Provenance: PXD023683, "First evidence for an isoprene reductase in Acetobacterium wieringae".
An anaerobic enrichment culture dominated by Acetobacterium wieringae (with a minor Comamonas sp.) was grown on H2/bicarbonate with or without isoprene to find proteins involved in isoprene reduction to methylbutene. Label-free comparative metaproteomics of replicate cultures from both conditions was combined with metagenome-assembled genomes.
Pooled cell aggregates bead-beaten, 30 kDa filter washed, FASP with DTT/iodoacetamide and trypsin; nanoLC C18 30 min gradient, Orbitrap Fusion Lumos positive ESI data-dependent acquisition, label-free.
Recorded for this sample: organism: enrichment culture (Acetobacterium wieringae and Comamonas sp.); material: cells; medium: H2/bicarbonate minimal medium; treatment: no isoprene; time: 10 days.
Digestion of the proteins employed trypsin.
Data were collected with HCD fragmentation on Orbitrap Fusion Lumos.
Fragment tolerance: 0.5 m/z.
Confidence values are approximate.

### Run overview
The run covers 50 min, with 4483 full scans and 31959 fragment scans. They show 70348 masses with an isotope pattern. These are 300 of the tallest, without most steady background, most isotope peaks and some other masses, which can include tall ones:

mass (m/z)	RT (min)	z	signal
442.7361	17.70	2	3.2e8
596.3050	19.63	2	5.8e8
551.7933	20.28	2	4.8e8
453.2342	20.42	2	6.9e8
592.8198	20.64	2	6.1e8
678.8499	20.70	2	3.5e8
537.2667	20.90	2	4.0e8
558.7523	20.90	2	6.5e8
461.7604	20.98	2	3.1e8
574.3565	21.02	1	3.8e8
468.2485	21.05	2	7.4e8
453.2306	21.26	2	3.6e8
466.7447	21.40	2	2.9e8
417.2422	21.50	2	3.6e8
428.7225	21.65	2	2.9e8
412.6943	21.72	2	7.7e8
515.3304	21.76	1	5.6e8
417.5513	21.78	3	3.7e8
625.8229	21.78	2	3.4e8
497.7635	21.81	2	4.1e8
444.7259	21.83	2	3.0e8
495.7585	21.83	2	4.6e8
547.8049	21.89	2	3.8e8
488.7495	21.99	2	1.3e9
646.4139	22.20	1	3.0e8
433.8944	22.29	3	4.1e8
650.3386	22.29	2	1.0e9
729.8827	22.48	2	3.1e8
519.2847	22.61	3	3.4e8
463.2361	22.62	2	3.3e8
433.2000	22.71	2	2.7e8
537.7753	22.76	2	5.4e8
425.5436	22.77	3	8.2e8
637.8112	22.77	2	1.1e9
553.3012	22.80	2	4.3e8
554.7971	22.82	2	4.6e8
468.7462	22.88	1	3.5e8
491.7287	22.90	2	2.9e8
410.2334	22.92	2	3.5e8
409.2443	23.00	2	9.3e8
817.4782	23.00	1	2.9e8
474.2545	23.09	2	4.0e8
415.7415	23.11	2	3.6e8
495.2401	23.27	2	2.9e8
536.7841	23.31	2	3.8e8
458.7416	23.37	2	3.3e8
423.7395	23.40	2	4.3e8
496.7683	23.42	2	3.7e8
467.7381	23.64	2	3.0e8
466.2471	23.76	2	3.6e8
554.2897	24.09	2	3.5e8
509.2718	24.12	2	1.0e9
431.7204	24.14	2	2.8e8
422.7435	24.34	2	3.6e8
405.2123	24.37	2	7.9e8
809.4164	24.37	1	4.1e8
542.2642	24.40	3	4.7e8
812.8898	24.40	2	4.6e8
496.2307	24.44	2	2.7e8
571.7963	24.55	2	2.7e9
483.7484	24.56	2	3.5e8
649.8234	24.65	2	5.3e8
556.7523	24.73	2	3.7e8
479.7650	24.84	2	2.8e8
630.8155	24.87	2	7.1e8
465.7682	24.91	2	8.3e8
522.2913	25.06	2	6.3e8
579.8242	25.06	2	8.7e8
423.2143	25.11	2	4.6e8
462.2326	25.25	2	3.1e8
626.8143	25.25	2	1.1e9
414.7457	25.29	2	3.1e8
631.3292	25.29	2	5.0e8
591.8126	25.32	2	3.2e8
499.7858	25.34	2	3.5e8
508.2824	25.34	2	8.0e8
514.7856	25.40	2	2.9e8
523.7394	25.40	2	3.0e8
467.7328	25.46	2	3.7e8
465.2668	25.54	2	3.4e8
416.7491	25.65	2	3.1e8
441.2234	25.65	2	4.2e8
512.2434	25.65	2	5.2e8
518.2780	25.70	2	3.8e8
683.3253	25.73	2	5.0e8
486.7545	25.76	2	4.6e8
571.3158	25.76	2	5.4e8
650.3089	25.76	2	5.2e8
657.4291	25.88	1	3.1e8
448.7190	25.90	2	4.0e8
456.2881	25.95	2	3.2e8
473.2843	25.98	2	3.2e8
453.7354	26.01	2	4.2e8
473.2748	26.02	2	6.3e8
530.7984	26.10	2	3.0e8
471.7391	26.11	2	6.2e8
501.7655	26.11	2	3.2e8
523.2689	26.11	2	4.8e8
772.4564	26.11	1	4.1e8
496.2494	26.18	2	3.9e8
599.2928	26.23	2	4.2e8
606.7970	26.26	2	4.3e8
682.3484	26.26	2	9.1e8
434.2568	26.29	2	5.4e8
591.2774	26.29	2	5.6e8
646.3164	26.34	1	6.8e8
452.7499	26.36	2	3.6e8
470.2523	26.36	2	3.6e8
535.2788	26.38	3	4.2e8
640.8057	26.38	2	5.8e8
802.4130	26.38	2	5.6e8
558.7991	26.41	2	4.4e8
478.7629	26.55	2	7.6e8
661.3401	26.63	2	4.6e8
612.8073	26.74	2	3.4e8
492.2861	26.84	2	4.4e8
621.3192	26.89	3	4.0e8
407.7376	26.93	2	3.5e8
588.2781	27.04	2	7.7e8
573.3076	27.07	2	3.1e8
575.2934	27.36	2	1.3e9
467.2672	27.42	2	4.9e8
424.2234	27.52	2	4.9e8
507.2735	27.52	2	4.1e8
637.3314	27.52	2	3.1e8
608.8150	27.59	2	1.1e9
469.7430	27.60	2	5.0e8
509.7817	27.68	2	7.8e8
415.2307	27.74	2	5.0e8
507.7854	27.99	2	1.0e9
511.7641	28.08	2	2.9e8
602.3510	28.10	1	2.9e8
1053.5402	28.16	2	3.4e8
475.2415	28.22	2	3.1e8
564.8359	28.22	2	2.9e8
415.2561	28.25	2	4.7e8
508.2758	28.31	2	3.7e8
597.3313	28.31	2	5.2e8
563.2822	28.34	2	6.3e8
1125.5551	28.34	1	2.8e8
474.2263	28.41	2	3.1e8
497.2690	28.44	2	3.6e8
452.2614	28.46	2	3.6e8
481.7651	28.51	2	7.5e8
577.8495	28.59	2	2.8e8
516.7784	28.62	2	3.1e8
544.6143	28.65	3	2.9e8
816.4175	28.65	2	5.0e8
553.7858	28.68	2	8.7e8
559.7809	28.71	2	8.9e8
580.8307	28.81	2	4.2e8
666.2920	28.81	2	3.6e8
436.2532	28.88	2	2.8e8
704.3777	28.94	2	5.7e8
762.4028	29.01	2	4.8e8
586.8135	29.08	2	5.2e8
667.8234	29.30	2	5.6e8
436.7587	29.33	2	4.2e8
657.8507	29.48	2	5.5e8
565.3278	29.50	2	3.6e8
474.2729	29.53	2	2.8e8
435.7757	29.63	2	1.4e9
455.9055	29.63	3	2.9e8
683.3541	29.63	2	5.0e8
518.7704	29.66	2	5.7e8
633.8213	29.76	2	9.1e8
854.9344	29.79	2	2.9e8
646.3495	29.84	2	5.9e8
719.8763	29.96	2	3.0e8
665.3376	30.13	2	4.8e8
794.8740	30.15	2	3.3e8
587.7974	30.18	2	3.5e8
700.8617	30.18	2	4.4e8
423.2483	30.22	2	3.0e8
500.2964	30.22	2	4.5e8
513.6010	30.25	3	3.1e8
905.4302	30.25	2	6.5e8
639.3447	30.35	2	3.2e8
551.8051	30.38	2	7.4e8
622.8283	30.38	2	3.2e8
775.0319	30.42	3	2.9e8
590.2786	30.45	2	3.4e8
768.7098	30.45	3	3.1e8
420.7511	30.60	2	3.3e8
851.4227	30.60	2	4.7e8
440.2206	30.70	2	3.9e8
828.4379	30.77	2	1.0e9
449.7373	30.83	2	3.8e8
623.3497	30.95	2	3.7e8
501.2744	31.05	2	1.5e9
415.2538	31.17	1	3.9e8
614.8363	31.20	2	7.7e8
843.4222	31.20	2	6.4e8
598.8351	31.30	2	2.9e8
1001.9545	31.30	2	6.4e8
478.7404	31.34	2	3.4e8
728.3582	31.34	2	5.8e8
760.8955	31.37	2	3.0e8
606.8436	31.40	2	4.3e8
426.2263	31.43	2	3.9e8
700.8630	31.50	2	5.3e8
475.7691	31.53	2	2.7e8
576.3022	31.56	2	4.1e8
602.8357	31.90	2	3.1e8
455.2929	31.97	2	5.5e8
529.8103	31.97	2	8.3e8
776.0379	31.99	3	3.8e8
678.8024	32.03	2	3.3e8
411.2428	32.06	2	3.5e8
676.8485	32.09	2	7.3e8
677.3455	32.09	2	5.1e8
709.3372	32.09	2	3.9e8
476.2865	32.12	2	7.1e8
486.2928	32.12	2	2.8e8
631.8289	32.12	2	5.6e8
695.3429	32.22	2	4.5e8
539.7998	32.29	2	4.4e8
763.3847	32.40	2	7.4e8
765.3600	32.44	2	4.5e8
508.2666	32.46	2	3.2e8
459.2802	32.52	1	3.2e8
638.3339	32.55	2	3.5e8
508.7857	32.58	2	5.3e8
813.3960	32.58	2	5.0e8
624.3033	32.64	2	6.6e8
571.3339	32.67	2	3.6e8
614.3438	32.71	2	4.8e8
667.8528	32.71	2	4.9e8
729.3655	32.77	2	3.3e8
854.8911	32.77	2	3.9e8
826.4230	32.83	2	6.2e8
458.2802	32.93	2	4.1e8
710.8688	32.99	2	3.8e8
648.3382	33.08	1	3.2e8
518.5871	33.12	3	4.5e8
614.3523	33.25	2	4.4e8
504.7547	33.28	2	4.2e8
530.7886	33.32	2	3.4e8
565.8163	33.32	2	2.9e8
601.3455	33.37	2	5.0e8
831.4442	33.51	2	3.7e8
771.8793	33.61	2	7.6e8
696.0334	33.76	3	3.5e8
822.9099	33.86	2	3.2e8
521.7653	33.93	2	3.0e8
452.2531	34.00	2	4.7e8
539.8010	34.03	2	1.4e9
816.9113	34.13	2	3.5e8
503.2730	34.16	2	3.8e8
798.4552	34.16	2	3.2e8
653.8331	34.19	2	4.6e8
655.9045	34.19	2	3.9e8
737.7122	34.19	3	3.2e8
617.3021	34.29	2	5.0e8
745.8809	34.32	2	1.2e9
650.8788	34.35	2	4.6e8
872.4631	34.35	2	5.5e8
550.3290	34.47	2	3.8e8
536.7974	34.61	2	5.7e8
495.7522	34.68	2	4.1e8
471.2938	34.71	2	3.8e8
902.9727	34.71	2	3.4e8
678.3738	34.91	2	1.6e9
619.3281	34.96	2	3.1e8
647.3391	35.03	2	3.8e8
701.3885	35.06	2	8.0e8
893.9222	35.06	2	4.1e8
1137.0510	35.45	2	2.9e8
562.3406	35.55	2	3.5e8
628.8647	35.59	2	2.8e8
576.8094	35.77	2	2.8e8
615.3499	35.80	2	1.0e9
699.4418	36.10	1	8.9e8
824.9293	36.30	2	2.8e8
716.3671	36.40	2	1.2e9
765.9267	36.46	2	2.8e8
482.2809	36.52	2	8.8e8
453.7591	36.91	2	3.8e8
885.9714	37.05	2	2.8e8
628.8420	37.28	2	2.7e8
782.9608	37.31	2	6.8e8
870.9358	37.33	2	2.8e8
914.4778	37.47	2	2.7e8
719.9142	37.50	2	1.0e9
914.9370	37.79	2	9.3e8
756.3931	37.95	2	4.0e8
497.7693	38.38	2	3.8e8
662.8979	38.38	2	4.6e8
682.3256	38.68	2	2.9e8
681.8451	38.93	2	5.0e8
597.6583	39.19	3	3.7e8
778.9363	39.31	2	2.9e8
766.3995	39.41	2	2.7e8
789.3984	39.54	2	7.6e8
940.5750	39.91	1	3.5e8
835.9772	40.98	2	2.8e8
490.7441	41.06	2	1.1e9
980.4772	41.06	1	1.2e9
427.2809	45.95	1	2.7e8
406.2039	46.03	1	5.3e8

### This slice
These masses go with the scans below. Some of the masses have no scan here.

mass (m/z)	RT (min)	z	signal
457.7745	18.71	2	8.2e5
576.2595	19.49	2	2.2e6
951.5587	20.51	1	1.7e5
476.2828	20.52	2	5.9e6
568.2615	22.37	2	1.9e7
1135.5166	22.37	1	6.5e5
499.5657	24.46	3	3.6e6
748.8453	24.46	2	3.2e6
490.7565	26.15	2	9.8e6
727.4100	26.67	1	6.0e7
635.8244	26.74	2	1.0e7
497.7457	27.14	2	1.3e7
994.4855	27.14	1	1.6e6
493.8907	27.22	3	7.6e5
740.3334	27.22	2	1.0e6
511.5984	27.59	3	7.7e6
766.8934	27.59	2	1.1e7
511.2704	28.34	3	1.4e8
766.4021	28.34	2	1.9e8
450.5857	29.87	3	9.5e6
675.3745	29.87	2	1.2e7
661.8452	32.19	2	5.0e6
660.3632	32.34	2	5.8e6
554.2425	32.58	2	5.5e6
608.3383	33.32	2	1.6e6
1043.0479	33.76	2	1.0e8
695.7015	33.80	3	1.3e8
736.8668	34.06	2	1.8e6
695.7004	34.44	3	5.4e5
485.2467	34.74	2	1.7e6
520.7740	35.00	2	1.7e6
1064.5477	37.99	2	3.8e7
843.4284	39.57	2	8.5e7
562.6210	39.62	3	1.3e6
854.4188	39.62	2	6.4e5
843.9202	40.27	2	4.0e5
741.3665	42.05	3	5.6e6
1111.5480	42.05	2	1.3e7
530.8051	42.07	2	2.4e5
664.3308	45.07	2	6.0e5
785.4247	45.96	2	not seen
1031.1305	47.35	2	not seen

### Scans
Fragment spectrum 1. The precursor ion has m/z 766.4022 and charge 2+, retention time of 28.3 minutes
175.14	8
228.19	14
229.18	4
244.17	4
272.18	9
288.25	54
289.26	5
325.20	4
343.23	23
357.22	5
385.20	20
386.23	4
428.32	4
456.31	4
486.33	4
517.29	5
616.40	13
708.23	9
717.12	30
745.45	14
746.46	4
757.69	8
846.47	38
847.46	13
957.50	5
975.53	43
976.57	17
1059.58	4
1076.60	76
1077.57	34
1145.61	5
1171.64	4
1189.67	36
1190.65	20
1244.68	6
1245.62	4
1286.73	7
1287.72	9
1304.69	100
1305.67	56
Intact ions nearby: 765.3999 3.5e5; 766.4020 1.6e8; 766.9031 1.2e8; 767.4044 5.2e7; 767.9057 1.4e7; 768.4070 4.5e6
Interpreted peaks: 175.14 [y1 +R] | 288.25 [y2 +L] | 517.29 [y4 +ND] | 616.40 [y5 +V] | 745.45 [y6 +E] | 846.47 [y7 +T] | 975.53 [y8 +E] | 1076.60 [y9 +T] | 1189.67 [y10 +L] | 1304.69 [y11 +D] | 717.12 [y12²⁺ +K] | 228.19 [b2 +VK] | 343.23 [b3 +D] | 456.31 [b4 +L] | 1244.68 [b11] | 957.50 [y8-H2O] | 1059.58 [y9-NH3] | 1171.64 [y10-H2O] | 1286.73 [y11-H2O] | 1287.72 [y11-NH3] | 325.20 [b3-H2O] | 428.32 [a4] | 385.20 [y3-H2O or b7-H2O²⁺] | 757.69 [precursor-H2O²⁺] | 746.46 [y6 iso1] | 847.46 [y7 iso1] | 976.57 [y8 iso1] | 1077.57 [y9 iso1] | 1190.65 [y10 iso1] | 1245.62 [b11 iso1] | 1305.67 [y11 iso1]
Candidate sequences:
- VKDLTETEVNDLR (0.99)

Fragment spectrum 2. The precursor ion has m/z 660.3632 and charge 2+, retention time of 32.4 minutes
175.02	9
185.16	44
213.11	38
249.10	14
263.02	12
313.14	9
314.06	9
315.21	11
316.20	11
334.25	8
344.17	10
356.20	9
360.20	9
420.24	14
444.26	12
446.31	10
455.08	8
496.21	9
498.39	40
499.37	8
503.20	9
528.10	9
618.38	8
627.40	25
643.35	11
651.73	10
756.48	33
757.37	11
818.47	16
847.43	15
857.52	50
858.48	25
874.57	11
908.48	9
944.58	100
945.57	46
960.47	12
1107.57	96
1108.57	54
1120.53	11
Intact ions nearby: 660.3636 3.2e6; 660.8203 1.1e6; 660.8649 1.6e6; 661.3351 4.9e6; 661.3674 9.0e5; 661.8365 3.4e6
Interpreted peaks: 175.02 [y1 +R] | 498.39 [y4 +PII] | 627.40 [y5 +E] | 756.48 [y6 +E] | 857.52 [y7 +T] | 944.58 [y8 +S] | 1107.57 [y9 +Y] | 213.11 [b2 +VL] | 420.24 [y7-H2O²⁺] | 446.31 [b4-NH3] | 185.16 [a2] | 651.73 [precursor-H2O²⁺] | 499.37 [y4 iso1] | 757.37 [y6 iso1] | 858.48 [y7 iso1] | 945.57 [y8 iso1] | 1108.57 [y9 iso1]
Candidate sequences:
- VLYSTEEPIIR (0.99)

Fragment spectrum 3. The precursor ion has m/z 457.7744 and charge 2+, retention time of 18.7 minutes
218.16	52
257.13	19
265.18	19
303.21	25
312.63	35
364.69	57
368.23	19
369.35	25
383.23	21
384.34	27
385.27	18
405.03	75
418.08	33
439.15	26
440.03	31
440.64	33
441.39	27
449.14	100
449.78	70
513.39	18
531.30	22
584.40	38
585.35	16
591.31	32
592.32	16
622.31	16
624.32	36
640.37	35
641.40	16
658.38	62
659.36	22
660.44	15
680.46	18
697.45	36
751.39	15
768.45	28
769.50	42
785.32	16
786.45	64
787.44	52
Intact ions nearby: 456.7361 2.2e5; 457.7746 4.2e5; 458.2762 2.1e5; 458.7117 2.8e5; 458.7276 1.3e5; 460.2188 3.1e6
Interpreted peaks: 218.16 [y2 +AK] | 658.38 [y6] | 786.45 [y7 +Q] | 257.13 [b2 +KQ] | 584.40 [b5 +QQA] | 697.45 [b6 +I] | 768.45 [b7 +A] | 368.23 [b3-NH3] | 680.46 [b6-NH3] | 751.39 [b7-NH3] | 513.39 [b4 or y5-NH3] | 449.14 [precursor-H2O²⁺] | 585.35 [b5 iso1] | 659.36 [y6 iso1]
Candidate sequences:
- KQQQAIAK (0.98)

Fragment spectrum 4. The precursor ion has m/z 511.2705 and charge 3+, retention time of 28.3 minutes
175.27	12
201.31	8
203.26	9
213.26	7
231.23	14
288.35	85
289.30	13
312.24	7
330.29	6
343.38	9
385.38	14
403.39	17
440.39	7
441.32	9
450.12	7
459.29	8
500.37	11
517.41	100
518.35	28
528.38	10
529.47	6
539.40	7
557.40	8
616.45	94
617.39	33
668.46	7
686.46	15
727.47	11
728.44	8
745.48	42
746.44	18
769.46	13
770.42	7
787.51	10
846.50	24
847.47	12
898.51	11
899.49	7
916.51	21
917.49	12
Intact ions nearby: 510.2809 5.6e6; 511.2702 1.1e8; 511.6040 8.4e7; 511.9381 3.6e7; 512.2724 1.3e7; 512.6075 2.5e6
Same neutral mass as scan 1, in a different charge state and at about the same time. The peaks in common include that scan's b3, y1, y2, y4, y5, y6 and y7.
Interpreted peaks: 175.27 [y1 +R] | 288.35 [y2 +L] | 403.39 [y3 +D] | 517.41 [y4 +N] | 616.45 [y5 +V] | 745.48 [y6 +E] | 846.50 [y7 +T] | 343.38 [b3 +VKD] | 557.40 [b5 +LT] | 686.46 [b6 +E] | 787.51 [b7 +T] | 916.51 [b8 +E] | 500.37 [y4-NH3] | 727.47 [y6-H2O] | 668.46 [b6-H2O] | 898.51 [b8-H2O] | 385.38 [b7-H2O²⁺ or y3-H2O] | 518.35 [y4 iso1] | 617.39 [y5 iso1] | 746.44 [y6 iso1] | 847.47 [y7 iso1] | 917.49 [b8 iso1]
Candidate sequences:
- VKDLTETEVNDLR (0.99)

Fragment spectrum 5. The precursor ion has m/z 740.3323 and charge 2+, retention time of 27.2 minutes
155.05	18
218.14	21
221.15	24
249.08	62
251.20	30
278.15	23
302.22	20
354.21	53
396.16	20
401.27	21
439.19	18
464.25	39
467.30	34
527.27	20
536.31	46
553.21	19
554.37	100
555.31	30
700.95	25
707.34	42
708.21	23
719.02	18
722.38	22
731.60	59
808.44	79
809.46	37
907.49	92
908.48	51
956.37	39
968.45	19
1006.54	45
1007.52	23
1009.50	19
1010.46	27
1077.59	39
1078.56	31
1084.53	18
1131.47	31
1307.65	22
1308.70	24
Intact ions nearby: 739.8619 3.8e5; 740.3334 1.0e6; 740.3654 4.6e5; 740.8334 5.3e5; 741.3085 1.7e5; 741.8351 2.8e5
Interpreted peaks: 218.14 [y2 +AK] | 956.37 [y8] | 1084.53 [y9 +K] | 249.08 [b2 +[Gln->pyro-Glu]-QH] | 396.16 [b3 +F] | 968.45 [b8] | 1131.47 [b9 +Y] | 221.15 [a2] | 731.60 [precursor-H2O²⁺]
Candidate sequences:
- [Gln->pyro-Glu]-QHFKDEEAYMAK (0.99)

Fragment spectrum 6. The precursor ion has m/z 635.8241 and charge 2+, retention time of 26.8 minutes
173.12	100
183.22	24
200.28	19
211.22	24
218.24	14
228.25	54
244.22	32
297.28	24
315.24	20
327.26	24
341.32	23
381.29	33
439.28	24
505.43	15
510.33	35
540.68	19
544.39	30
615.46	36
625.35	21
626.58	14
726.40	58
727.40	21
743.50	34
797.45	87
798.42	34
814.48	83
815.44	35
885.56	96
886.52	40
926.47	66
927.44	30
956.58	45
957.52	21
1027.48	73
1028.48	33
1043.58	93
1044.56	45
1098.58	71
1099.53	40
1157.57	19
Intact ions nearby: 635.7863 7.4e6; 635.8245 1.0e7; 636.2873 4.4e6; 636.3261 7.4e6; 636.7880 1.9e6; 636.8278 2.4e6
Interpreted peaks: 218.24 [y2 +AK] | 381.29 [y3 +Y] | 544.39 [y4 +Y] | 615.46 [y5 +A] | 743.50 [y6 +Q] | 814.48 [y7 +A] | 885.56 [y8 +A] | 956.58 [y9 +A] | 1043.58 [y10 +S] | 1157.57 [y11 +N] | 228.25 [b2 +LN] | 315.24 [b3 +S] | 211.22 [b2-NH3] | 297.28 [b3-H2O] | 439.28 [b5-H2O] | 510.33 [b6-H2O] | 200.28 [a2 or y2-H2O] | 815.44 [y7 iso1] | 886.52 [y8 iso1] | 957.52 [y9 iso1] | 1044.56 [y10 iso1]
Candidate sequences:
- LNSAAAQAYYAK (0.99)

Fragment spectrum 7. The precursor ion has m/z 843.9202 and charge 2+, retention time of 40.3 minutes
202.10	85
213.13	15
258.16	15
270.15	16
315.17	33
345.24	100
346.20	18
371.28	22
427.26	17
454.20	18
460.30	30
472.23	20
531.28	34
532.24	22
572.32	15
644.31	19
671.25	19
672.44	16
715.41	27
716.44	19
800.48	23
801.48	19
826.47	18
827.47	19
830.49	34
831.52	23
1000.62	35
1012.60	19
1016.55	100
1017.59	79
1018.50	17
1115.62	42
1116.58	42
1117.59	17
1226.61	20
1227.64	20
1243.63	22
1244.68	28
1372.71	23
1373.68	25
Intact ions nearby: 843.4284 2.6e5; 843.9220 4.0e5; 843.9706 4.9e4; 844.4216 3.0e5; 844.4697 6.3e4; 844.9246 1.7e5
Interpreted peaks: 345.24 [y3 +PTK] | 460.30 [y4 +D] | 531.28 [y5 +A] | 644.31 [y6 +I] | 715.41 [y7 +A] | 830.49 [y8 +D] | 1016.55 [y9 +W] | 1115.62 [y10 +V] | 1243.63 [y11 +Q] | 1372.71 [y12 +Q[Deamidated]] | 800.48 [y14²⁺ +NI] | 202.10 [b2 +SN] | 315.17 [b3 +I] | 572.32 [b5 +Q[Deamidated]Q] | 671.25 [b6 +V] | 1227.64 [b11] | 1226.61 [y11-NH3] | 427.26 [b4-NH3] | 831.52 [y8 iso1] | 1017.59 [y9 iso1] | 1373.68 [y12 iso1]
Candidate sequences:
- SNIQ[Deamidated]QVWDAIADPTK (0.75)
- SNIQQ[Deamidated]VWDAIADPTK (0.20)

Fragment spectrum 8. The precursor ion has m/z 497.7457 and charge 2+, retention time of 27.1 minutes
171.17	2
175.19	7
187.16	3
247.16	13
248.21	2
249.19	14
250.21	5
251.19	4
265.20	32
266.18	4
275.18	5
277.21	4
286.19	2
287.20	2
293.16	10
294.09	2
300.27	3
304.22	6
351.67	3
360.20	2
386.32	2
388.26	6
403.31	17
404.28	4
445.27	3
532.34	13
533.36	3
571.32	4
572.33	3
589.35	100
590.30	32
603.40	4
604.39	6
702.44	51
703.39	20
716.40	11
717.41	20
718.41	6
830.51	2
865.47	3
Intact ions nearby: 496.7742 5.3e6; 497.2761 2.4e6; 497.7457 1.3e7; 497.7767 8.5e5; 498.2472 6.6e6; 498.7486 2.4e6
Interpreted peaks: 175.19 [y1 +R] | 304.22 [y2 +E] | 403.31 [y3 +V] | 532.34 [y4 +E] | 589.35 [y5 +G] | 702.44 [y6 +L] | 351.67 [y6²⁺] | 865.47 [y7 +Y] | 293.16 [b2 +EY] | 286.19 [y2-H2O] | 287.20 [y2-NH3] | 386.32 [y3-NH3] | 571.32 [y5-H2O] | 275.18 [b2-H2O] | 388.26 [b3-H2O] | 445.27 [b4-H2O] | 265.20 [a2] | 404.28 [y3 iso1] | 533.36 [y4 iso1] | 590.30 [y5 iso1] | 703.39 [y6 iso1]
Candidate sequences:
- EYLGEVER (0.99)

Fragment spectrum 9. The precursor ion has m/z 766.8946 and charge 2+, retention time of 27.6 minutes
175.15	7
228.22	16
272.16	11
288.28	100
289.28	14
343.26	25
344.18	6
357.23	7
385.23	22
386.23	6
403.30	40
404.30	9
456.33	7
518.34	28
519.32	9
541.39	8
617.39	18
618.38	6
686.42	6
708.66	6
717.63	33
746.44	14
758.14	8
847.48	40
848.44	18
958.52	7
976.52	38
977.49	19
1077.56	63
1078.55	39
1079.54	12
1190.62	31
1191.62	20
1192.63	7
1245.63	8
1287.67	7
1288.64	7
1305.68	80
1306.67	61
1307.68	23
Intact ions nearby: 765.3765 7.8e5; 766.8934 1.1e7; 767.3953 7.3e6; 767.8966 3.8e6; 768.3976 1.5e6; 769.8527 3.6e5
Relative to scan 1, this peptide measures about 0.98 Da heavier. The peaks in common include that scan's b2, b3, b4, y1 and y2.
Interpreted peaks: 175.15 [y1 +R] | 288.28 [y2 +L] | 403.30 [y3 +D] | 518.34 [y4 +N[Deamidated]] | 617.39 [y5 +V] | 746.44 [y6 +E] | 847.48 [y7 +T] | 976.52 [y8 +E] | 1077.56 [y9 +T] | 1190.62 [y10 +L] | 1305.68 [y11 +D] | 717.63 [y12²⁺ +K] | 228.22 [b2 +VK] | 343.26 [b3 +D] | 456.33 [b4 +L] | 686.42 [b6 +TE] | 1245.63 [b11] | 385.23 [y3-H2O] | 958.52 [y8-H2O] | 1287.67 [y11-H2O] | 758.14 [precursor-H2O²⁺] | 404.30 [y3 iso1] | 519.32 [y4 iso1] | 618.38 [y5 iso1] | 848.44 [y7 iso1] | 977.49 [y8 iso1] | 1078.55 [y9 iso1] | 1191.62 [y10 iso1] | 1306.67 [y11 iso1]
Candidate sequences:
- VKDLTETEVN[Deamidated]DLR (0.99)

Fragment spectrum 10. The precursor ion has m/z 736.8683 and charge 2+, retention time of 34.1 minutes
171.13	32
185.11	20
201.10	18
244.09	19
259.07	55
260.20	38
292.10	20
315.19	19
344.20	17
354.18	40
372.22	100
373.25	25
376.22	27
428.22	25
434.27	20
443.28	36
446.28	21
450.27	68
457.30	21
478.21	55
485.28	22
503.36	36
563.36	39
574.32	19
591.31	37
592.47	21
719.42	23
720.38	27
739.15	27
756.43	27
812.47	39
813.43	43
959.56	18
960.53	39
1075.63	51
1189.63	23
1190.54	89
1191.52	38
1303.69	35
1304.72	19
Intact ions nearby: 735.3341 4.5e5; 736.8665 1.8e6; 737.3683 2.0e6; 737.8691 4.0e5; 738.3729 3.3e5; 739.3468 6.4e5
Interpreted peaks: 434.27 [y4] | 812.47 [y8] | 959.56 [y9 +F] | 1189.63 [y11 +DD] | 171.13 [b2 +VA]
Candidate sequences:
- VAIDDFGTGYSSLK (0.90)

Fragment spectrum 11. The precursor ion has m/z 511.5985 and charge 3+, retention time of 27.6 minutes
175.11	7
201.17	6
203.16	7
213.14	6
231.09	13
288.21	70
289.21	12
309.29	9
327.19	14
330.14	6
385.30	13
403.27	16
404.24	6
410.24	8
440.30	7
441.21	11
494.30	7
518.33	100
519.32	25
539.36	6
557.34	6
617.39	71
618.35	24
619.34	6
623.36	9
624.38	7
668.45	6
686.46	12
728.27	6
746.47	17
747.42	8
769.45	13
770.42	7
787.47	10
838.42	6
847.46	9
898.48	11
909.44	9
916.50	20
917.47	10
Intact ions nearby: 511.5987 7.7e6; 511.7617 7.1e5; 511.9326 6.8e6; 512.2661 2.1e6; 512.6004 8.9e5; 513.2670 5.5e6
Same neutral mass as scan 9, in a different charge state and at about the same time. The peaks in common include that scan's b6, y1, y2, y3, y4, y5, y6 and y7.
Interpreted peaks: 175.11 [y1 +R] | 288.21 [y2 +L] | 403.27 [y3 +D] | 518.33 [y4 +N[Deamidated]] | 617.39 [y5 +V] | 309.29 [y5²⁺] | 746.47 [y6 +E] | 847.46 [y7 +T] | 557.34 [b5] | 686.46 [b6 +E] | 787.47 [b7 +T] | 916.50 [b8 +E] | 623.36 [b11²⁺ +VN[Deamidated]D] | 668.45 [b6-H2O] | 769.45 [b7-H2O] | 898.48 [b8-H2O] | 385.30 [y3-H2O or b7-H2O²⁺] | 404.24 [y3 iso1] | 519.32 [y4 iso1] | 618.35 [y5 iso1] | 747.42 [y6 iso1] | 917.47 [b8 iso1]
Candidate sequences:
- VKDLTETEVN[Deamidated]DLR (0.98)

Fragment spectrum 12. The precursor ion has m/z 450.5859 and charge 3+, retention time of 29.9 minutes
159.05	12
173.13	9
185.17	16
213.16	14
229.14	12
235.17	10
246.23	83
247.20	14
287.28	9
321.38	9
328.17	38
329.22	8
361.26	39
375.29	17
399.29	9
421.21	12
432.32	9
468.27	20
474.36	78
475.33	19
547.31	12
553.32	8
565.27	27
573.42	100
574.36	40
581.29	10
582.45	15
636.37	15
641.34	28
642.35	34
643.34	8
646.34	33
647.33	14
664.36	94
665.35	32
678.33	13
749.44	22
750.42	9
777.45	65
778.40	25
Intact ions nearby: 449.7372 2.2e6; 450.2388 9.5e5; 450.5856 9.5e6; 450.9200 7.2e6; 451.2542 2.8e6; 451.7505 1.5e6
Interpreted peaks: 246.23 [y2 +VK] | 361.26 [y3 +D] | 474.36 [y4 +L] | 573.42 [y5 +V] | 287.28 [y5²⁺] | 664.36 [b7] | 777.45 [b8 +I] | 646.34 [b7-H2O] | 475.33 [y4 iso1] | 574.36 [y5 iso1] | 647.33 [b7-H2O iso1] | 665.35 [b7 iso1] | 778.40 [b8 iso1]
Candidate sequences:
- VPHGESGIVLDVK (0.90)

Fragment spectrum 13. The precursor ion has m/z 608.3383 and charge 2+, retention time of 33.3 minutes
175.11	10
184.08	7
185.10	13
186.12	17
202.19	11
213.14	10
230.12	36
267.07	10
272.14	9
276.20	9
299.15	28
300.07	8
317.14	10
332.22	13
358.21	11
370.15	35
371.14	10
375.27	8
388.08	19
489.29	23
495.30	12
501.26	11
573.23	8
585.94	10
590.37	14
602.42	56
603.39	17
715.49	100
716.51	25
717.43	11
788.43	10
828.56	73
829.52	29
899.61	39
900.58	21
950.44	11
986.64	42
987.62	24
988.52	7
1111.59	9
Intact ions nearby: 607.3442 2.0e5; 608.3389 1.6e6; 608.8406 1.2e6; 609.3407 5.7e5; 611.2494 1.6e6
Interpreted peaks: 175.11 [y1 +R] | 276.20 [y2 +T] | 375.27 [y3 +V] | 489.29 [y4 +N] | 602.42 [y5 +L] | 715.49 [y6 +I] | 828.56 [y7 +I] | 899.61 [y8 +A] | 986.64 [y9 +S] | 230.12 [b2 +ND] | 317.14 [b3 +S] | 388.08 [b4 +A] | 501.26 [b5 +I] | 213.14 [b2-NH3] | 299.15 [b3-H2O] | 370.15 [b4-H2O] | 202.19 [a2] | 358.21 [y3-NH3 or y6²⁺] | 603.39 [y5 iso1] | 716.51 [y6 iso1] | 829.52 [y7 iso1] | 900.58 [y8 iso1] | 987.62 [y9 iso1]
Candidate sequences:
- NDSAIILNVTR (0.99)

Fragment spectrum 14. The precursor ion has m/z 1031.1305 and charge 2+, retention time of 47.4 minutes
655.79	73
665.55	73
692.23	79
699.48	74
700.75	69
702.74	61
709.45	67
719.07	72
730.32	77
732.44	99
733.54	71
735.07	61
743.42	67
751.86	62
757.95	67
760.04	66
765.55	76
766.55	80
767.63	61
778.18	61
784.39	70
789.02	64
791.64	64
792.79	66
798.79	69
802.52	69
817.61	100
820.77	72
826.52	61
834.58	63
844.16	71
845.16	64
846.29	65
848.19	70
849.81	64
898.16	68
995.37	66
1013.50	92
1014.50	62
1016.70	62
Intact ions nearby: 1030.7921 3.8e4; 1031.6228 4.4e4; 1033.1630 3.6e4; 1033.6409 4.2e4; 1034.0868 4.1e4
Interpreted peaks: nothing assigned
Candidate sequences: no reliable match

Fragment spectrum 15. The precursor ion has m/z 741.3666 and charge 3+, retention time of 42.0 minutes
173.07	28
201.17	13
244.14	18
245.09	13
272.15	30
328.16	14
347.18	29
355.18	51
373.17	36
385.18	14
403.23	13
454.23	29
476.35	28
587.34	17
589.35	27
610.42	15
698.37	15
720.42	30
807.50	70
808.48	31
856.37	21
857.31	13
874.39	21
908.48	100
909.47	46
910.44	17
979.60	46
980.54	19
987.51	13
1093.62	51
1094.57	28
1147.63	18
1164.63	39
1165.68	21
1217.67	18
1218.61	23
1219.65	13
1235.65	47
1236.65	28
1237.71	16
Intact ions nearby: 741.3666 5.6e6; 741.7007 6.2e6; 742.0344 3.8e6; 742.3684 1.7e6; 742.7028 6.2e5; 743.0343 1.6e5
Interpreted peaks: 347.18 [y3 +SLK] | 476.35 [y4 +E] | 589.35 [y5 +L] | 720.42 [y6 +M] | 807.50 [y7 +S] | 908.48 [y8 +T] | 979.60 [y9 +A] | 1093.62 [y10 +N] | 1164.63 [y11 +A] | 1235.65 [y12 +A] | 173.07 [b2 +DG] | 272.15 [b3 +V] | 373.17 [b4 +T] | 587.34 [b6 +VD] | 874.39 [b9 +ETG] | 987.51 [b10 +I] | 1217.67 [y12-H2O] | 1218.61 [y12-NH3] | 355.18 [b4-H2O] | 454.23 [b5-H2O] | 698.37 [b7-H2O] | 856.37 [b9-H2O] | 244.14 [a3] | 808.48 [y7 iso1] | 857.31 [b9-H2O iso1] | 909.47 [y8 iso1] | 980.54 [y9 iso1] | 1094.57 [y10 iso1] | 1165.68 [y11 iso1] | 1219.65 [y12-NH3 iso1] | 1236.65 [y12 iso1]
Candidate sequences:
- DGVTVDETGIAANATSMLESLK (0.99)

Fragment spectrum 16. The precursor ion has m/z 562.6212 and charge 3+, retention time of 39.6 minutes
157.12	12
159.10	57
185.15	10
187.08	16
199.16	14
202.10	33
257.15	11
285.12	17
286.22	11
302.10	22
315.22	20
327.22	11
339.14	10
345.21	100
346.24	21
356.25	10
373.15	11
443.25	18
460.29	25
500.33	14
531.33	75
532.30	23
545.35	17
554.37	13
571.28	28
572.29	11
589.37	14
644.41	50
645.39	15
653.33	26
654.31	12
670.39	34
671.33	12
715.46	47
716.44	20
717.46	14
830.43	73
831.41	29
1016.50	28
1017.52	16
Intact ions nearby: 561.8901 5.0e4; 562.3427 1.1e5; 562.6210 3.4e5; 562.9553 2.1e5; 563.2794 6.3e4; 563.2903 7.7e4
Interpreted peaks: 345.21 [y3 +PTK] | 460.29 [y4 +D] | 531.33 [y5 +A] | 644.41 [y6 +I] | 715.46 [y7 +A] | 830.43 [y8 +D] | 1016.50 [y9 +W] | 202.10 [b2 +SN] | 315.22 [b3 +I] | 443.25 [b4 +Q] | 571.28 [b5 +Q] | 670.39 [b6 +V] | 327.22 [y3-H2O] | 185.15 [b2-NH3] | 554.37 [b5-NH3] | 653.33 [b6-NH3] | 159.10 [Imm-W] | 532.30 [y5 iso1] | 572.29 [b5 iso1] | 645.39 [y6 iso1] | 654.31 [b6-NH3 iso1] | 716.44 [y7 iso1] | 831.41 [y8 iso1] | 1017.52 [y9 iso1]
Candidate sequences:
- SNIQQVWDAIADPTK (0.99)

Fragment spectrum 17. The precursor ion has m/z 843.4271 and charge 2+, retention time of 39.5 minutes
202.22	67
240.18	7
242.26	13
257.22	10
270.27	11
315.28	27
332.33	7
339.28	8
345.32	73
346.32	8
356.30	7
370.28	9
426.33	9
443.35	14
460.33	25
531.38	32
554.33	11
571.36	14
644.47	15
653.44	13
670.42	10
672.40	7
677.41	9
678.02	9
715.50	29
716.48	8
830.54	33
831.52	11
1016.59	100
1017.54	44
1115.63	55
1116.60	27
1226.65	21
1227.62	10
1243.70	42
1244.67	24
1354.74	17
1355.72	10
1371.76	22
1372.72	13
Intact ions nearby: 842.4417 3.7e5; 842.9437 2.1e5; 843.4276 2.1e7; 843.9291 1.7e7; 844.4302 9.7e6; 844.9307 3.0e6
The same neutral mass as scan 16, in a different charge state and at about the same time. The peaks in common include that scan's b6, y3, y4, y5, y6, y7, y8 and y9.
Interpreted peaks: 345.32 [y3 +PTK] | 460.33 [y4 +D] | 531.38 [y5 +A] | 644.47 [y6 +I] | 715.50 [y7 +A] | 830.54 [y8 +D] | 1016.59 [y9 +W] | 1115.63 [y10 +V] | 1243.70 [y11 +Q] | 1371.76 [y12 +Q] | 202.22 [b2 +SN] | 315.28 [b3 +I] | 443.35 [b4 +Q] | 571.36 [b5 +Q] | 670.42 [b6 +V] | 1226.65 [b11] | 1354.74 [y12-NH3] | 677.41 [y12-H2O²⁺] | 426.33 [b4-NH3] | 554.33 [b5-NH3] | 653.44 [b6-NH3] | 716.48 [y7 iso1] | 831.52 [y8 iso1] | 1017.54 [y9 iso1] | 1116.60 [y10 iso1] | 1227.62 [b11 iso1] | 1244.67 [y11 iso1] | 1355.72 [y12-NH3 iso1] | 1372.72 [y12 iso1]
Candidate sequences:
- SNIQQVWDAIADPTK (0.99)

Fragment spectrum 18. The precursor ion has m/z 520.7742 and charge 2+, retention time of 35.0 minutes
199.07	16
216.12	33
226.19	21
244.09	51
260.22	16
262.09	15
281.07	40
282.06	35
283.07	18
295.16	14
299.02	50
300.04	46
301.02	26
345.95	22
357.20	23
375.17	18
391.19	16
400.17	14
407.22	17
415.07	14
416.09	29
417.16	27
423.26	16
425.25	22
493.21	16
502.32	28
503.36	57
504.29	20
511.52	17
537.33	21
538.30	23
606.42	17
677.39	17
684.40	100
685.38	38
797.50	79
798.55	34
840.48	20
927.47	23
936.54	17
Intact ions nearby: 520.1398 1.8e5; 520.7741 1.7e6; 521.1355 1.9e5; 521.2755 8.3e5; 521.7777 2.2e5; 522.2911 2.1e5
Interpreted peaks: 260.22 [y2 +LK] | 423.26 [y3 +Y] | 537.33 [y4 +N] | 684.40 [y5 +F] | 797.50 [y6 +I] | 244.09 [b2 +NE] | 357.20 [b3 +I] | 226.19 [b2-H2O] | 216.12 [a2] | 685.38 [y5 iso1] | 798.55 [y6 iso1]
Candidate sequences:
- NEIFNYLK (0.90)

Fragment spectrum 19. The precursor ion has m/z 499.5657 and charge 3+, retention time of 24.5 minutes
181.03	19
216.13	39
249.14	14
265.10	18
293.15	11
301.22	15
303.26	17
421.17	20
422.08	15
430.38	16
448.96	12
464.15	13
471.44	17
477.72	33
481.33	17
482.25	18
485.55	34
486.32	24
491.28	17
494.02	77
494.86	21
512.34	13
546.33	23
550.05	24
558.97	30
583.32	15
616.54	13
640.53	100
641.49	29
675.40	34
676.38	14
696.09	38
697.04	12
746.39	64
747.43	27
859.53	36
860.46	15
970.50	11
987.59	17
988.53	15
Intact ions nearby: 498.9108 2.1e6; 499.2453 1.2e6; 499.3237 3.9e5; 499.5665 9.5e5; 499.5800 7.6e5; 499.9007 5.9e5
Interpreted peaks: 512.34 [y4] | 583.32 [y5 +A] | 421.17 [y7²⁺ +EE] | 616.54 [y10²⁺ +FKD] | 640.53 [b10²⁺] | 249.14 [b2-NH3]
Candidate sequences:
- QHFKDEEAYMAK (0.99)

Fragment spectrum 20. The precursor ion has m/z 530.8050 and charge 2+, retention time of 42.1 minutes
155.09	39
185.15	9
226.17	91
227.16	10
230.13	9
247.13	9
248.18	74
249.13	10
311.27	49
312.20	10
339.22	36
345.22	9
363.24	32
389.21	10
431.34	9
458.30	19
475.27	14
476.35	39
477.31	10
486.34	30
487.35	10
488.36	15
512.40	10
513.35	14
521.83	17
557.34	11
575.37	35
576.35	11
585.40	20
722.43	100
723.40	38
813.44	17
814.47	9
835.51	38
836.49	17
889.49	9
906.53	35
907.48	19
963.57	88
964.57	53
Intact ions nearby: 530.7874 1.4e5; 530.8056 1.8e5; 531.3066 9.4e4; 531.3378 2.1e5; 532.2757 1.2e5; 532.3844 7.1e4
Interpreted peaks: 248.18 [y2 +TK] | 363.24 [y3 +D] | 476.35 [y4 +I] | 575.37 [y5 +V] | 722.43 [y6 +F] | 835.51 [y7 +I] | 906.53 [y8 +A] | 963.57 [y9 +G] | 155.09 [b2 +PG] | 226.17 [b3 +A] | 339.22 [b4 +I] | 486.34 [b5 +F] | 585.40 [b6 +V] | 813.44 [b8 +ID] | 230.13 [y2-H2O] | 345.22 [y3-H2O] | 889.49 [y8-NH3] | 311.27 [a4] | 458.30 [y4-H2O or a5] | 557.34 [y5-H2O or a6] | 521.83 [precursor-H2O²⁺] | 477.31 [y4 iso1] | 487.35 [b5 iso1] | 576.35 [y5 iso1] | 723.40 [y6 iso1] | 814.47 [b8 iso1] | 836.49 [y7 iso1] | 907.48 [y8 iso1] | 964.57 [y9 iso1]
Candidate sequences:
- PGAIFVIDTK (0.99)

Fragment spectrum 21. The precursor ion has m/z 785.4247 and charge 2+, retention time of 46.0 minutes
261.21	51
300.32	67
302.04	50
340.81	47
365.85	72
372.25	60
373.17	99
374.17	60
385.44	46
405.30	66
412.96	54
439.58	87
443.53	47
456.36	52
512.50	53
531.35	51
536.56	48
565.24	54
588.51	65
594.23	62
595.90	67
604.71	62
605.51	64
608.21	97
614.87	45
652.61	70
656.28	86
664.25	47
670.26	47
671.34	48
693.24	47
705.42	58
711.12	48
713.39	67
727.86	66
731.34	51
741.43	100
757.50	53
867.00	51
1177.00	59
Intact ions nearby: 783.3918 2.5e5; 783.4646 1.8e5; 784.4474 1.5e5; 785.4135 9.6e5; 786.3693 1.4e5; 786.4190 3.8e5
Interpreted peaks: nothing assigned
Candidate sequences: unidentified

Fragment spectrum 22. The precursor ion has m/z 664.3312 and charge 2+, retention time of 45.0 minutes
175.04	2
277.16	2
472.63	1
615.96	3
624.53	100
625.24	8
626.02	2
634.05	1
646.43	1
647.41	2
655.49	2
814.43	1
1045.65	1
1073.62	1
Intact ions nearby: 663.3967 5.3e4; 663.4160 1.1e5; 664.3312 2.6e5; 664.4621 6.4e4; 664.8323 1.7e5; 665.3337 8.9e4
Interpreted peaks: nothing assigned
Candidate sequences: no confident match

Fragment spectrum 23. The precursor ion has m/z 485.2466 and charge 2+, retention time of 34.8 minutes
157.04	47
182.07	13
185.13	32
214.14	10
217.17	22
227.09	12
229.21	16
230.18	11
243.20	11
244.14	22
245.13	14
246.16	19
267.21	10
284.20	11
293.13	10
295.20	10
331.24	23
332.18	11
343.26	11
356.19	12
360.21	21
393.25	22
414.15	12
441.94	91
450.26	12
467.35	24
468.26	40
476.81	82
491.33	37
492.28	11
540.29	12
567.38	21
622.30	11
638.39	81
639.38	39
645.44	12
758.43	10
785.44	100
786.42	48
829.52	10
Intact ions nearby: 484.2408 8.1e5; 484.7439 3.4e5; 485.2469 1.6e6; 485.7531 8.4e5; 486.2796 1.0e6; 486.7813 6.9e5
Interpreted peaks: 360.21 [y3 +NVK] | 491.33 [y4 +M] | 638.39 [y5 +F] | 785.44 [y6 +F] | 393.25 [y6²⁺] | 441.94 [y7²⁺ +P] | 185.13 [b2 +SP] | 332.18 [b3 +F] | 229.21 [y2-NH3] | 343.26 [y3-NH3] | 157.04 [a2] | 246.16 [y2 or y4²⁺] | 492.28 [y4 iso1] | 639.38 [y5 iso1] | 786.42 [y6 iso1]
Candidate sequences:
- SPFFMNVK (0.99)

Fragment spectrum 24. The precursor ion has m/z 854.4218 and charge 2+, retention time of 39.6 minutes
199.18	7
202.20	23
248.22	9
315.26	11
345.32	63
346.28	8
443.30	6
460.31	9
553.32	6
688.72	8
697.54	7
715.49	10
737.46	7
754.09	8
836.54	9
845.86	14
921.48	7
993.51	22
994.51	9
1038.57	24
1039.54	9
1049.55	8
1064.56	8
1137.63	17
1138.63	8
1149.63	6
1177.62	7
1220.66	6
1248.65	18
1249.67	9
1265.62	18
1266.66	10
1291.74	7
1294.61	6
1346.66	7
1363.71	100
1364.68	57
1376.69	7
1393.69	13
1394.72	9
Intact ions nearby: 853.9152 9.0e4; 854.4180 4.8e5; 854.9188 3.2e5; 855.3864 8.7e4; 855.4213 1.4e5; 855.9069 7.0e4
Compared with scan 16, this peptide measures about 21.99 Da heavier. Recurring here: that scan's b2, b3, y3, y4 and y7. Shifted by that mass: scan 16's y9 to 1038.57.
Interpreted peaks: 248.22 [y2 +TK] | 345.32 [y3 +P] | 460.31 [y4 +D] | 715.49 [y7 +AIA] | 1038.57 [y9 +WD[Cation:Na]] | 1137.63 [y10 +V] | 1265.62 [y11 +Q] | 1393.69 [y12 +Q] | 754.09 [y13²⁺ +I] | 202.20 [b2 +SN] | 315.26 [b3 +I] | 993.51 [b8] | 1064.56 [b9 +A] | 1177.62 [b10 +I] | 1248.65 [b11 +A] | 1363.71 [b12 +D] | 1376.69 [y12-NH3] | 553.32 [b5-H2O] | 1346.66 [b12-NH3] | 1149.63 [a10] | 1220.66 [a11] | 994.51 [b8 iso1] | 1039.54 [y9 iso1] | 1138.63 [y10 iso1] | 1249.67 [b11 iso1] | 1266.66 [y11 iso1] | 1364.68 [b12 iso1] | 1394.72 [y12 iso1]
Candidate sequences:
- SNIQQVWDAIADPTK with a sodium ion in place of a proton (+21.982 Da); the site is not settled (0.90)

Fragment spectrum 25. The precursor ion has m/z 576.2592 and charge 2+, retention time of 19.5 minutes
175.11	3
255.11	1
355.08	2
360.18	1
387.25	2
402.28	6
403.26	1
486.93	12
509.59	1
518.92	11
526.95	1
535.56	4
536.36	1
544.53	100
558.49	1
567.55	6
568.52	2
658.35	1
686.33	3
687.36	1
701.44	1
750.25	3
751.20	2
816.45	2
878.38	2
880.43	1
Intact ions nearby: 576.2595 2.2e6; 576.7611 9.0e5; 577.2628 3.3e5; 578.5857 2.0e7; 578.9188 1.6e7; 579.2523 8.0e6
Interpreted peaks: 175.11 [y1 +R] | 402.28 [y3 +QV] | 518.92 [y8²⁺] | 750.25 [b6] | 878.38 [b7 +Q] | 567.55 [precursor-H2O²⁺] | 403.26 [y3 iso1] | 751.20 [b6 iso1]
Candidate sequences:
- DRDTM[Oxidation]DQVR (0.99)

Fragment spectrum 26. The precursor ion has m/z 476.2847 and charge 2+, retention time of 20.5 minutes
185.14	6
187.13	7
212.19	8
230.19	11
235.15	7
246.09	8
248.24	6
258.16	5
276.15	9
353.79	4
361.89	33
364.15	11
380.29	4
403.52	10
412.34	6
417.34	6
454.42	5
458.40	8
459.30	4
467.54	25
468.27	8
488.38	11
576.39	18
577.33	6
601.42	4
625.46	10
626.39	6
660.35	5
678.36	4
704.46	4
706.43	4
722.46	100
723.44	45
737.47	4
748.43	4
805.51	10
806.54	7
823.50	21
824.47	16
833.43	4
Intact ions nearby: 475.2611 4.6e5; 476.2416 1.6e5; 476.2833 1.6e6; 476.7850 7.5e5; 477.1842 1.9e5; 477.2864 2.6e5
Interpreted peaks: 246.09 [y2 +VK] | 488.38 [y4 +EI] | 625.46 [y5 +H] | 722.46 [y6 +P] | 361.89 [y6²⁺] | 823.50 [y7 +T] | 412.34 [y7²⁺] | 230.19 [b2 +KT] | 706.43 [b6] | 805.51 [b7 +V] | 704.46 [y6-H2O] | 212.19 [b2-H2O] | 576.39 [b5-NH3] | 403.52 [b7²⁺ or y7-H2O²⁺] | 467.54 [precursor-H2O²⁺] | 577.33 [b5-NH3 iso1] | 723.44 [y6 iso1]
Candidate sequences:
- KTPHEIVK (0.99)

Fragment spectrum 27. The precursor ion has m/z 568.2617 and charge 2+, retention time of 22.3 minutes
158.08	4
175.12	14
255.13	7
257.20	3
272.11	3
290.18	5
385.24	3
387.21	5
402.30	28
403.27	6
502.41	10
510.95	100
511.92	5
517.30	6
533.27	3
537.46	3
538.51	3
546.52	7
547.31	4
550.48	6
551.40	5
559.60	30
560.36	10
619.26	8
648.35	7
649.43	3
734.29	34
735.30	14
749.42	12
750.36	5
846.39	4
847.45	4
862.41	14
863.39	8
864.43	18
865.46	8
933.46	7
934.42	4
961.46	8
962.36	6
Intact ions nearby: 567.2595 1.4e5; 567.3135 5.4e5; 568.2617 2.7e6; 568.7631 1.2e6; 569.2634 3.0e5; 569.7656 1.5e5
Compared with scan 25, the neutral mass is about 15.99 Da lighter. Shared peaks include that scan's y1 and y3. Moved by the same mass, divided by the ion's charge: scan 25's b6 to 734.29, b7 to 862.41, y8²⁺ to 510.95.
Interpreted peaks: 175.12 [y1 +R] | 402.30 [y3 +QV] | 517.30 [y4 +D] | 648.35 [y5 +M] | 749.42 [y6 +T] | 864.43 [y7 +D] | 510.95 [y8²⁺ +R] | 272.11 [b2 +DR] | 387.21 [b3 +D] | 619.26 [b5 +TM] | 734.29 [b6 +D] | 862.41 [b7 +Q] | 961.46 [b8 +V] | 158.08 [y1-NH3] | 257.20 [y2-NH3] | 385.24 [y3-NH3] | 846.39 [y7-H2O] | 847.45 [y7-NH3] | 255.13 [b2-NH3] | 933.46 [a8] | 559.60 [precursor-H2O²⁺] | 403.27 [y3 iso1] | 649.43 [y5 iso1] | 735.30 [b6 iso1] | 750.36 [y6 iso1] | 863.39 [b7 iso1] | 865.46 [y7 iso1] | 962.36 [b8 iso1]
Candidate sequences:
- DRDTMDQVR (0.99)

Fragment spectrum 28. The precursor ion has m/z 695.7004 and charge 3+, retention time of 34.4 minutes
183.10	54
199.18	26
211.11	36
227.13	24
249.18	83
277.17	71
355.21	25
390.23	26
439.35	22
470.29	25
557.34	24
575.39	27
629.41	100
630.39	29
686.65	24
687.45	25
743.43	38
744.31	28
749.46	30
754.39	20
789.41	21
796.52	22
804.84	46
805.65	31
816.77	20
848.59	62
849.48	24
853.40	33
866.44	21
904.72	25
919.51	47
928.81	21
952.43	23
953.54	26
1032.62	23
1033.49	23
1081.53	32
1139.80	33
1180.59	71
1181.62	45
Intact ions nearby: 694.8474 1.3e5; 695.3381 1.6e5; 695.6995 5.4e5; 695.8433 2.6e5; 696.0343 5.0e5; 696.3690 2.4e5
Interpreted peaks: 629.41 [y6] | 743.43 [y7 +N] | 1139.80 [y11] | 804.84 [y15²⁺] | 848.59 [y16²⁺ +S] | 277.17 [b2 +YL] | 390.23 [b3 +L] | 557.34 [b5-NH3] | 249.18 [a2] | 630.39 [y6 iso1]
Candidate sequences:
- YLLSPEKDPDALNPTNLGK (0.90)

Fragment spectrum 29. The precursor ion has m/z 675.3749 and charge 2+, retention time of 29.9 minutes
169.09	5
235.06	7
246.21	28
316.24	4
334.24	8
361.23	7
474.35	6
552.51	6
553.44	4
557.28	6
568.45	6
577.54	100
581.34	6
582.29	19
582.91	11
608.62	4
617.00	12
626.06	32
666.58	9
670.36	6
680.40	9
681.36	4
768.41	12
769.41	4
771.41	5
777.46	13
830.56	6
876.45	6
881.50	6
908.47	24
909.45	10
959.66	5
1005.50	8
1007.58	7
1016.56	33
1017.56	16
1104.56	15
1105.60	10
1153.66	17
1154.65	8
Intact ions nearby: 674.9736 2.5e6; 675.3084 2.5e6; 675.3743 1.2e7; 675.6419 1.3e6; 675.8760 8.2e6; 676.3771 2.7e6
Same neutral mass as scan 12, in a different charge state and at about the same time. Recurring here: that scan's b8, y2, y3 and y4.
Interpreted peaks: 246.21 [y2 +VK] | 361.23 [y3 +D] | 474.35 [y4 +L] | 830.56 [y8] | 959.66 [y9 +E] | 1016.56 [y10 +G] | 1153.66 [y11 +H] | 577.54 [y11²⁺] | 626.06 [y12²⁺ +P] | 334.24 [b3 +VPH] | 777.46 [b8] | 876.45 [b9 +V] | 1104.56 [b11 +LD] | 568.45 [y11-H2O²⁺] | 617.00 [y12-H2O²⁺] | 316.24 [b3-H2O] | 169.09 [a2] | 666.58 [precursor-H2O²⁺] | 1017.56 [y10 iso1] | 1105.60 [b11 iso1] | 1154.65 [y11 iso1]
Candidate sequences:
- VPHGESGIVLDVK (0.99)

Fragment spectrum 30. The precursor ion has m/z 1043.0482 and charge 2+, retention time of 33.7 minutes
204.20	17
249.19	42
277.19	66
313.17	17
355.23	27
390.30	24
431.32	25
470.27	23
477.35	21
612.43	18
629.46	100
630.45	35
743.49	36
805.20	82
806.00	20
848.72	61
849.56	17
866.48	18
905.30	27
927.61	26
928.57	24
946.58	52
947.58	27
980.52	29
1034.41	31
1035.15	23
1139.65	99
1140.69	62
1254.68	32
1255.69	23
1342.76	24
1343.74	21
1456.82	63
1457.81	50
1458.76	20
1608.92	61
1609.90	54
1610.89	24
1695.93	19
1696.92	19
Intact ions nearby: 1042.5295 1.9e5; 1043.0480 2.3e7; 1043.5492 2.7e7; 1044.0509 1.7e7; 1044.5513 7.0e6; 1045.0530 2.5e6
The same neutral mass as scan 28, at another charge. The peaks in common include scan 28's b2, b3, y6, y7, y11, y15²⁺ and y16²⁺.
Interpreted peaks: 204.20 [y2 +GK] | 431.32 [y4 +NL] | 629.46 [y6 +PT] | 743.49 [y7 +N] | 927.61 [y9 +AL] | 1139.65 [y11 +PD] | 1254.68 [y12 +D] | 1608.92 [y15 +PEK] | 805.20 [y15²⁺] | 1695.93 [y16 +S] | 848.72 [y16²⁺] | 905.30 [y17²⁺ +L] | 277.19 [b2 +YL] | 390.30 [b3 +L] | 477.35 [b4 +S] | 946.58 [b8] | 1342.76 [b12] | 1456.82 [b13 +N] | 612.43 [y6-NH3] | 249.19 [a2] | 1034.41 [precursor-H2O²⁺] | 630.45 [y6 iso1] | 947.58 [b8 iso1] | 1140.69 [y11 iso1] | 1255.69 [y12 iso1] | 1343.74 [b12 iso1] | 1457.81 [b13 iso1] | 1609.90 [y15 iso1] | 1696.92 [y16 iso1]
Candidate sequences:
- YLLSPEKDPDALNPTNLGK (0.99)

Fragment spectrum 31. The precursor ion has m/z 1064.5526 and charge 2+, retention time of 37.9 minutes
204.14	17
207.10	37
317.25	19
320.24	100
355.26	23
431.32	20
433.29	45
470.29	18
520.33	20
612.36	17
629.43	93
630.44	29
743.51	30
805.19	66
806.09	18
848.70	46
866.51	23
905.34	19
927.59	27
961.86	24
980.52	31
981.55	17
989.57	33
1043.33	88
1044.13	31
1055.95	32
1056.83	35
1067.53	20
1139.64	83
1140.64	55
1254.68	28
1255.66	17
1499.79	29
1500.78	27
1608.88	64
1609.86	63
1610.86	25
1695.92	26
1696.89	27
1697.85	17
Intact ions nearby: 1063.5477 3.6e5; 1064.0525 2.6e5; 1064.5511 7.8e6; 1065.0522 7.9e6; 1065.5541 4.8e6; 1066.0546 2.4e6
Relative to scan 30, the neutral mass is about 43.01 Da heavier. The peaks in common include scan 30's y9, y11, y12, y15, y15²⁺, y16, y16²⁺ and y17²⁺. Shifted by that mass: scan 30's b2 to 320.24, b3 to 433.29, b4 to 520.33, b8 to 989.57, b13 to 1499.79.
Interpreted peaks: 204.14 [y2 +GK] | 317.25 [y3 +L] | 431.32 [y4 +N] | 629.43 [y6 +PT] | 743.51 [y7 +N] | 927.59 [y9 +AL] | 1139.64 [y11 +PD] | 1254.68 [y12 +D] | 1608.88 [y15 +PEK] | 805.19 [y15²⁺] | 1695.92 [y16 +S] | 848.70 [y16²⁺] | 905.34 [y17²⁺ +L] | 961.86 [y18²⁺ +L] | 207.10 [b1 +[Carbamyl]-Y] | 320.24 [b2 +L] | 433.29 [b3 +L] | 520.33 [b4 +S] | 989.57 [b8] | 1499.79 [b13] | 612.36 [y6-NH3] | 1055.95 [precursor-H2O²⁺] | 630.44 [y6 iso1] | 1140.64 [y11 iso1] | 1500.78 [b13 iso1] | 1609.86 [y15 iso1] | 1696.89 [y16 iso1]
Candidate sequences:
- [Carbamyl]-YLLSPEKDPDALNPTNLGK (0.90)

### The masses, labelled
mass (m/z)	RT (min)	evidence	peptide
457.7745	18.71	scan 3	KQQQAIAK
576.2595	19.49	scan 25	DRDTM[Oxidation]DQVR
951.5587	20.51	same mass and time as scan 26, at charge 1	KTPHEIVK
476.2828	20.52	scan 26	KTPHEIVK
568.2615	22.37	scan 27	DRDTMDQVR
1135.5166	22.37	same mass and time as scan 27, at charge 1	DRDTMDQVR
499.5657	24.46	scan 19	QHFKDEEAYMAK
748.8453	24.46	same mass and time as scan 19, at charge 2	QHFKDEEAYMAK
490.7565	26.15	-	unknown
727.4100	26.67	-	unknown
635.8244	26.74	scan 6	LNSAAAQAYYAK
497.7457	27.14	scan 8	EYLGEVER
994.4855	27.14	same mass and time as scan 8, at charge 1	EYLGEVER
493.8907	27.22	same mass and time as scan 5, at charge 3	[Gln->pyro-Glu]-QHFKDEEAYMAK
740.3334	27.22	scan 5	[Gln->pyro-Glu]-QHFKDEEAYMAK
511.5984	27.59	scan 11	VKDLTETEVN[Deamidated]DLR
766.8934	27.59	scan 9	VKDLTETEVN[Deamidated]DLR
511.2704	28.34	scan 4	VKDLTETEVNDLR
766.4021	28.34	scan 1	VKDLTETEVNDLR
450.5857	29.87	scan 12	VPHGESGIVLDVK
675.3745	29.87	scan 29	VPHGESGIVLDVK
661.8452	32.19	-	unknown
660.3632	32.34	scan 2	VLYSTEEPIIR
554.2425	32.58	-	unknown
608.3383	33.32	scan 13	NDSAIILNVTR
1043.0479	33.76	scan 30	YLLSPEKDPDALNPTNLGK
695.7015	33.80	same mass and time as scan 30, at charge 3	YLLSPEKDPDALNPTNLGK
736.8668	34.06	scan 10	VAIDDFGTGYSSLK
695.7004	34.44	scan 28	YLLSPEKDPDALNPTNLGK
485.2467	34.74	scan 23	SPFFMNVK
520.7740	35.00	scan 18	NEIFNYLK
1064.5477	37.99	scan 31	[Carbamyl]-YLLSPEKDPDALNPTNLGK
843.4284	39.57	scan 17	SNIQQVWDAIADPTK
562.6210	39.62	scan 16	SNIQQVWDAIADPTK
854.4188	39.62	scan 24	SNIQQVWDAIADPTK plus a sodium ion in place of a proton (+21.982 Da), site not determined
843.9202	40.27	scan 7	SNIQ[Deamidated]QVWDAIADPTK (site uncertain)
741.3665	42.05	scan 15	DGVTVDETGIAANATSMLESLK
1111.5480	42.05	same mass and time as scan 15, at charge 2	DGVTVDETGIAANATSMLESLK
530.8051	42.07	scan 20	PGAIFVIDTK
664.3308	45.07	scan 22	unknown
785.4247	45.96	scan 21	unknown
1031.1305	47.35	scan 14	unknown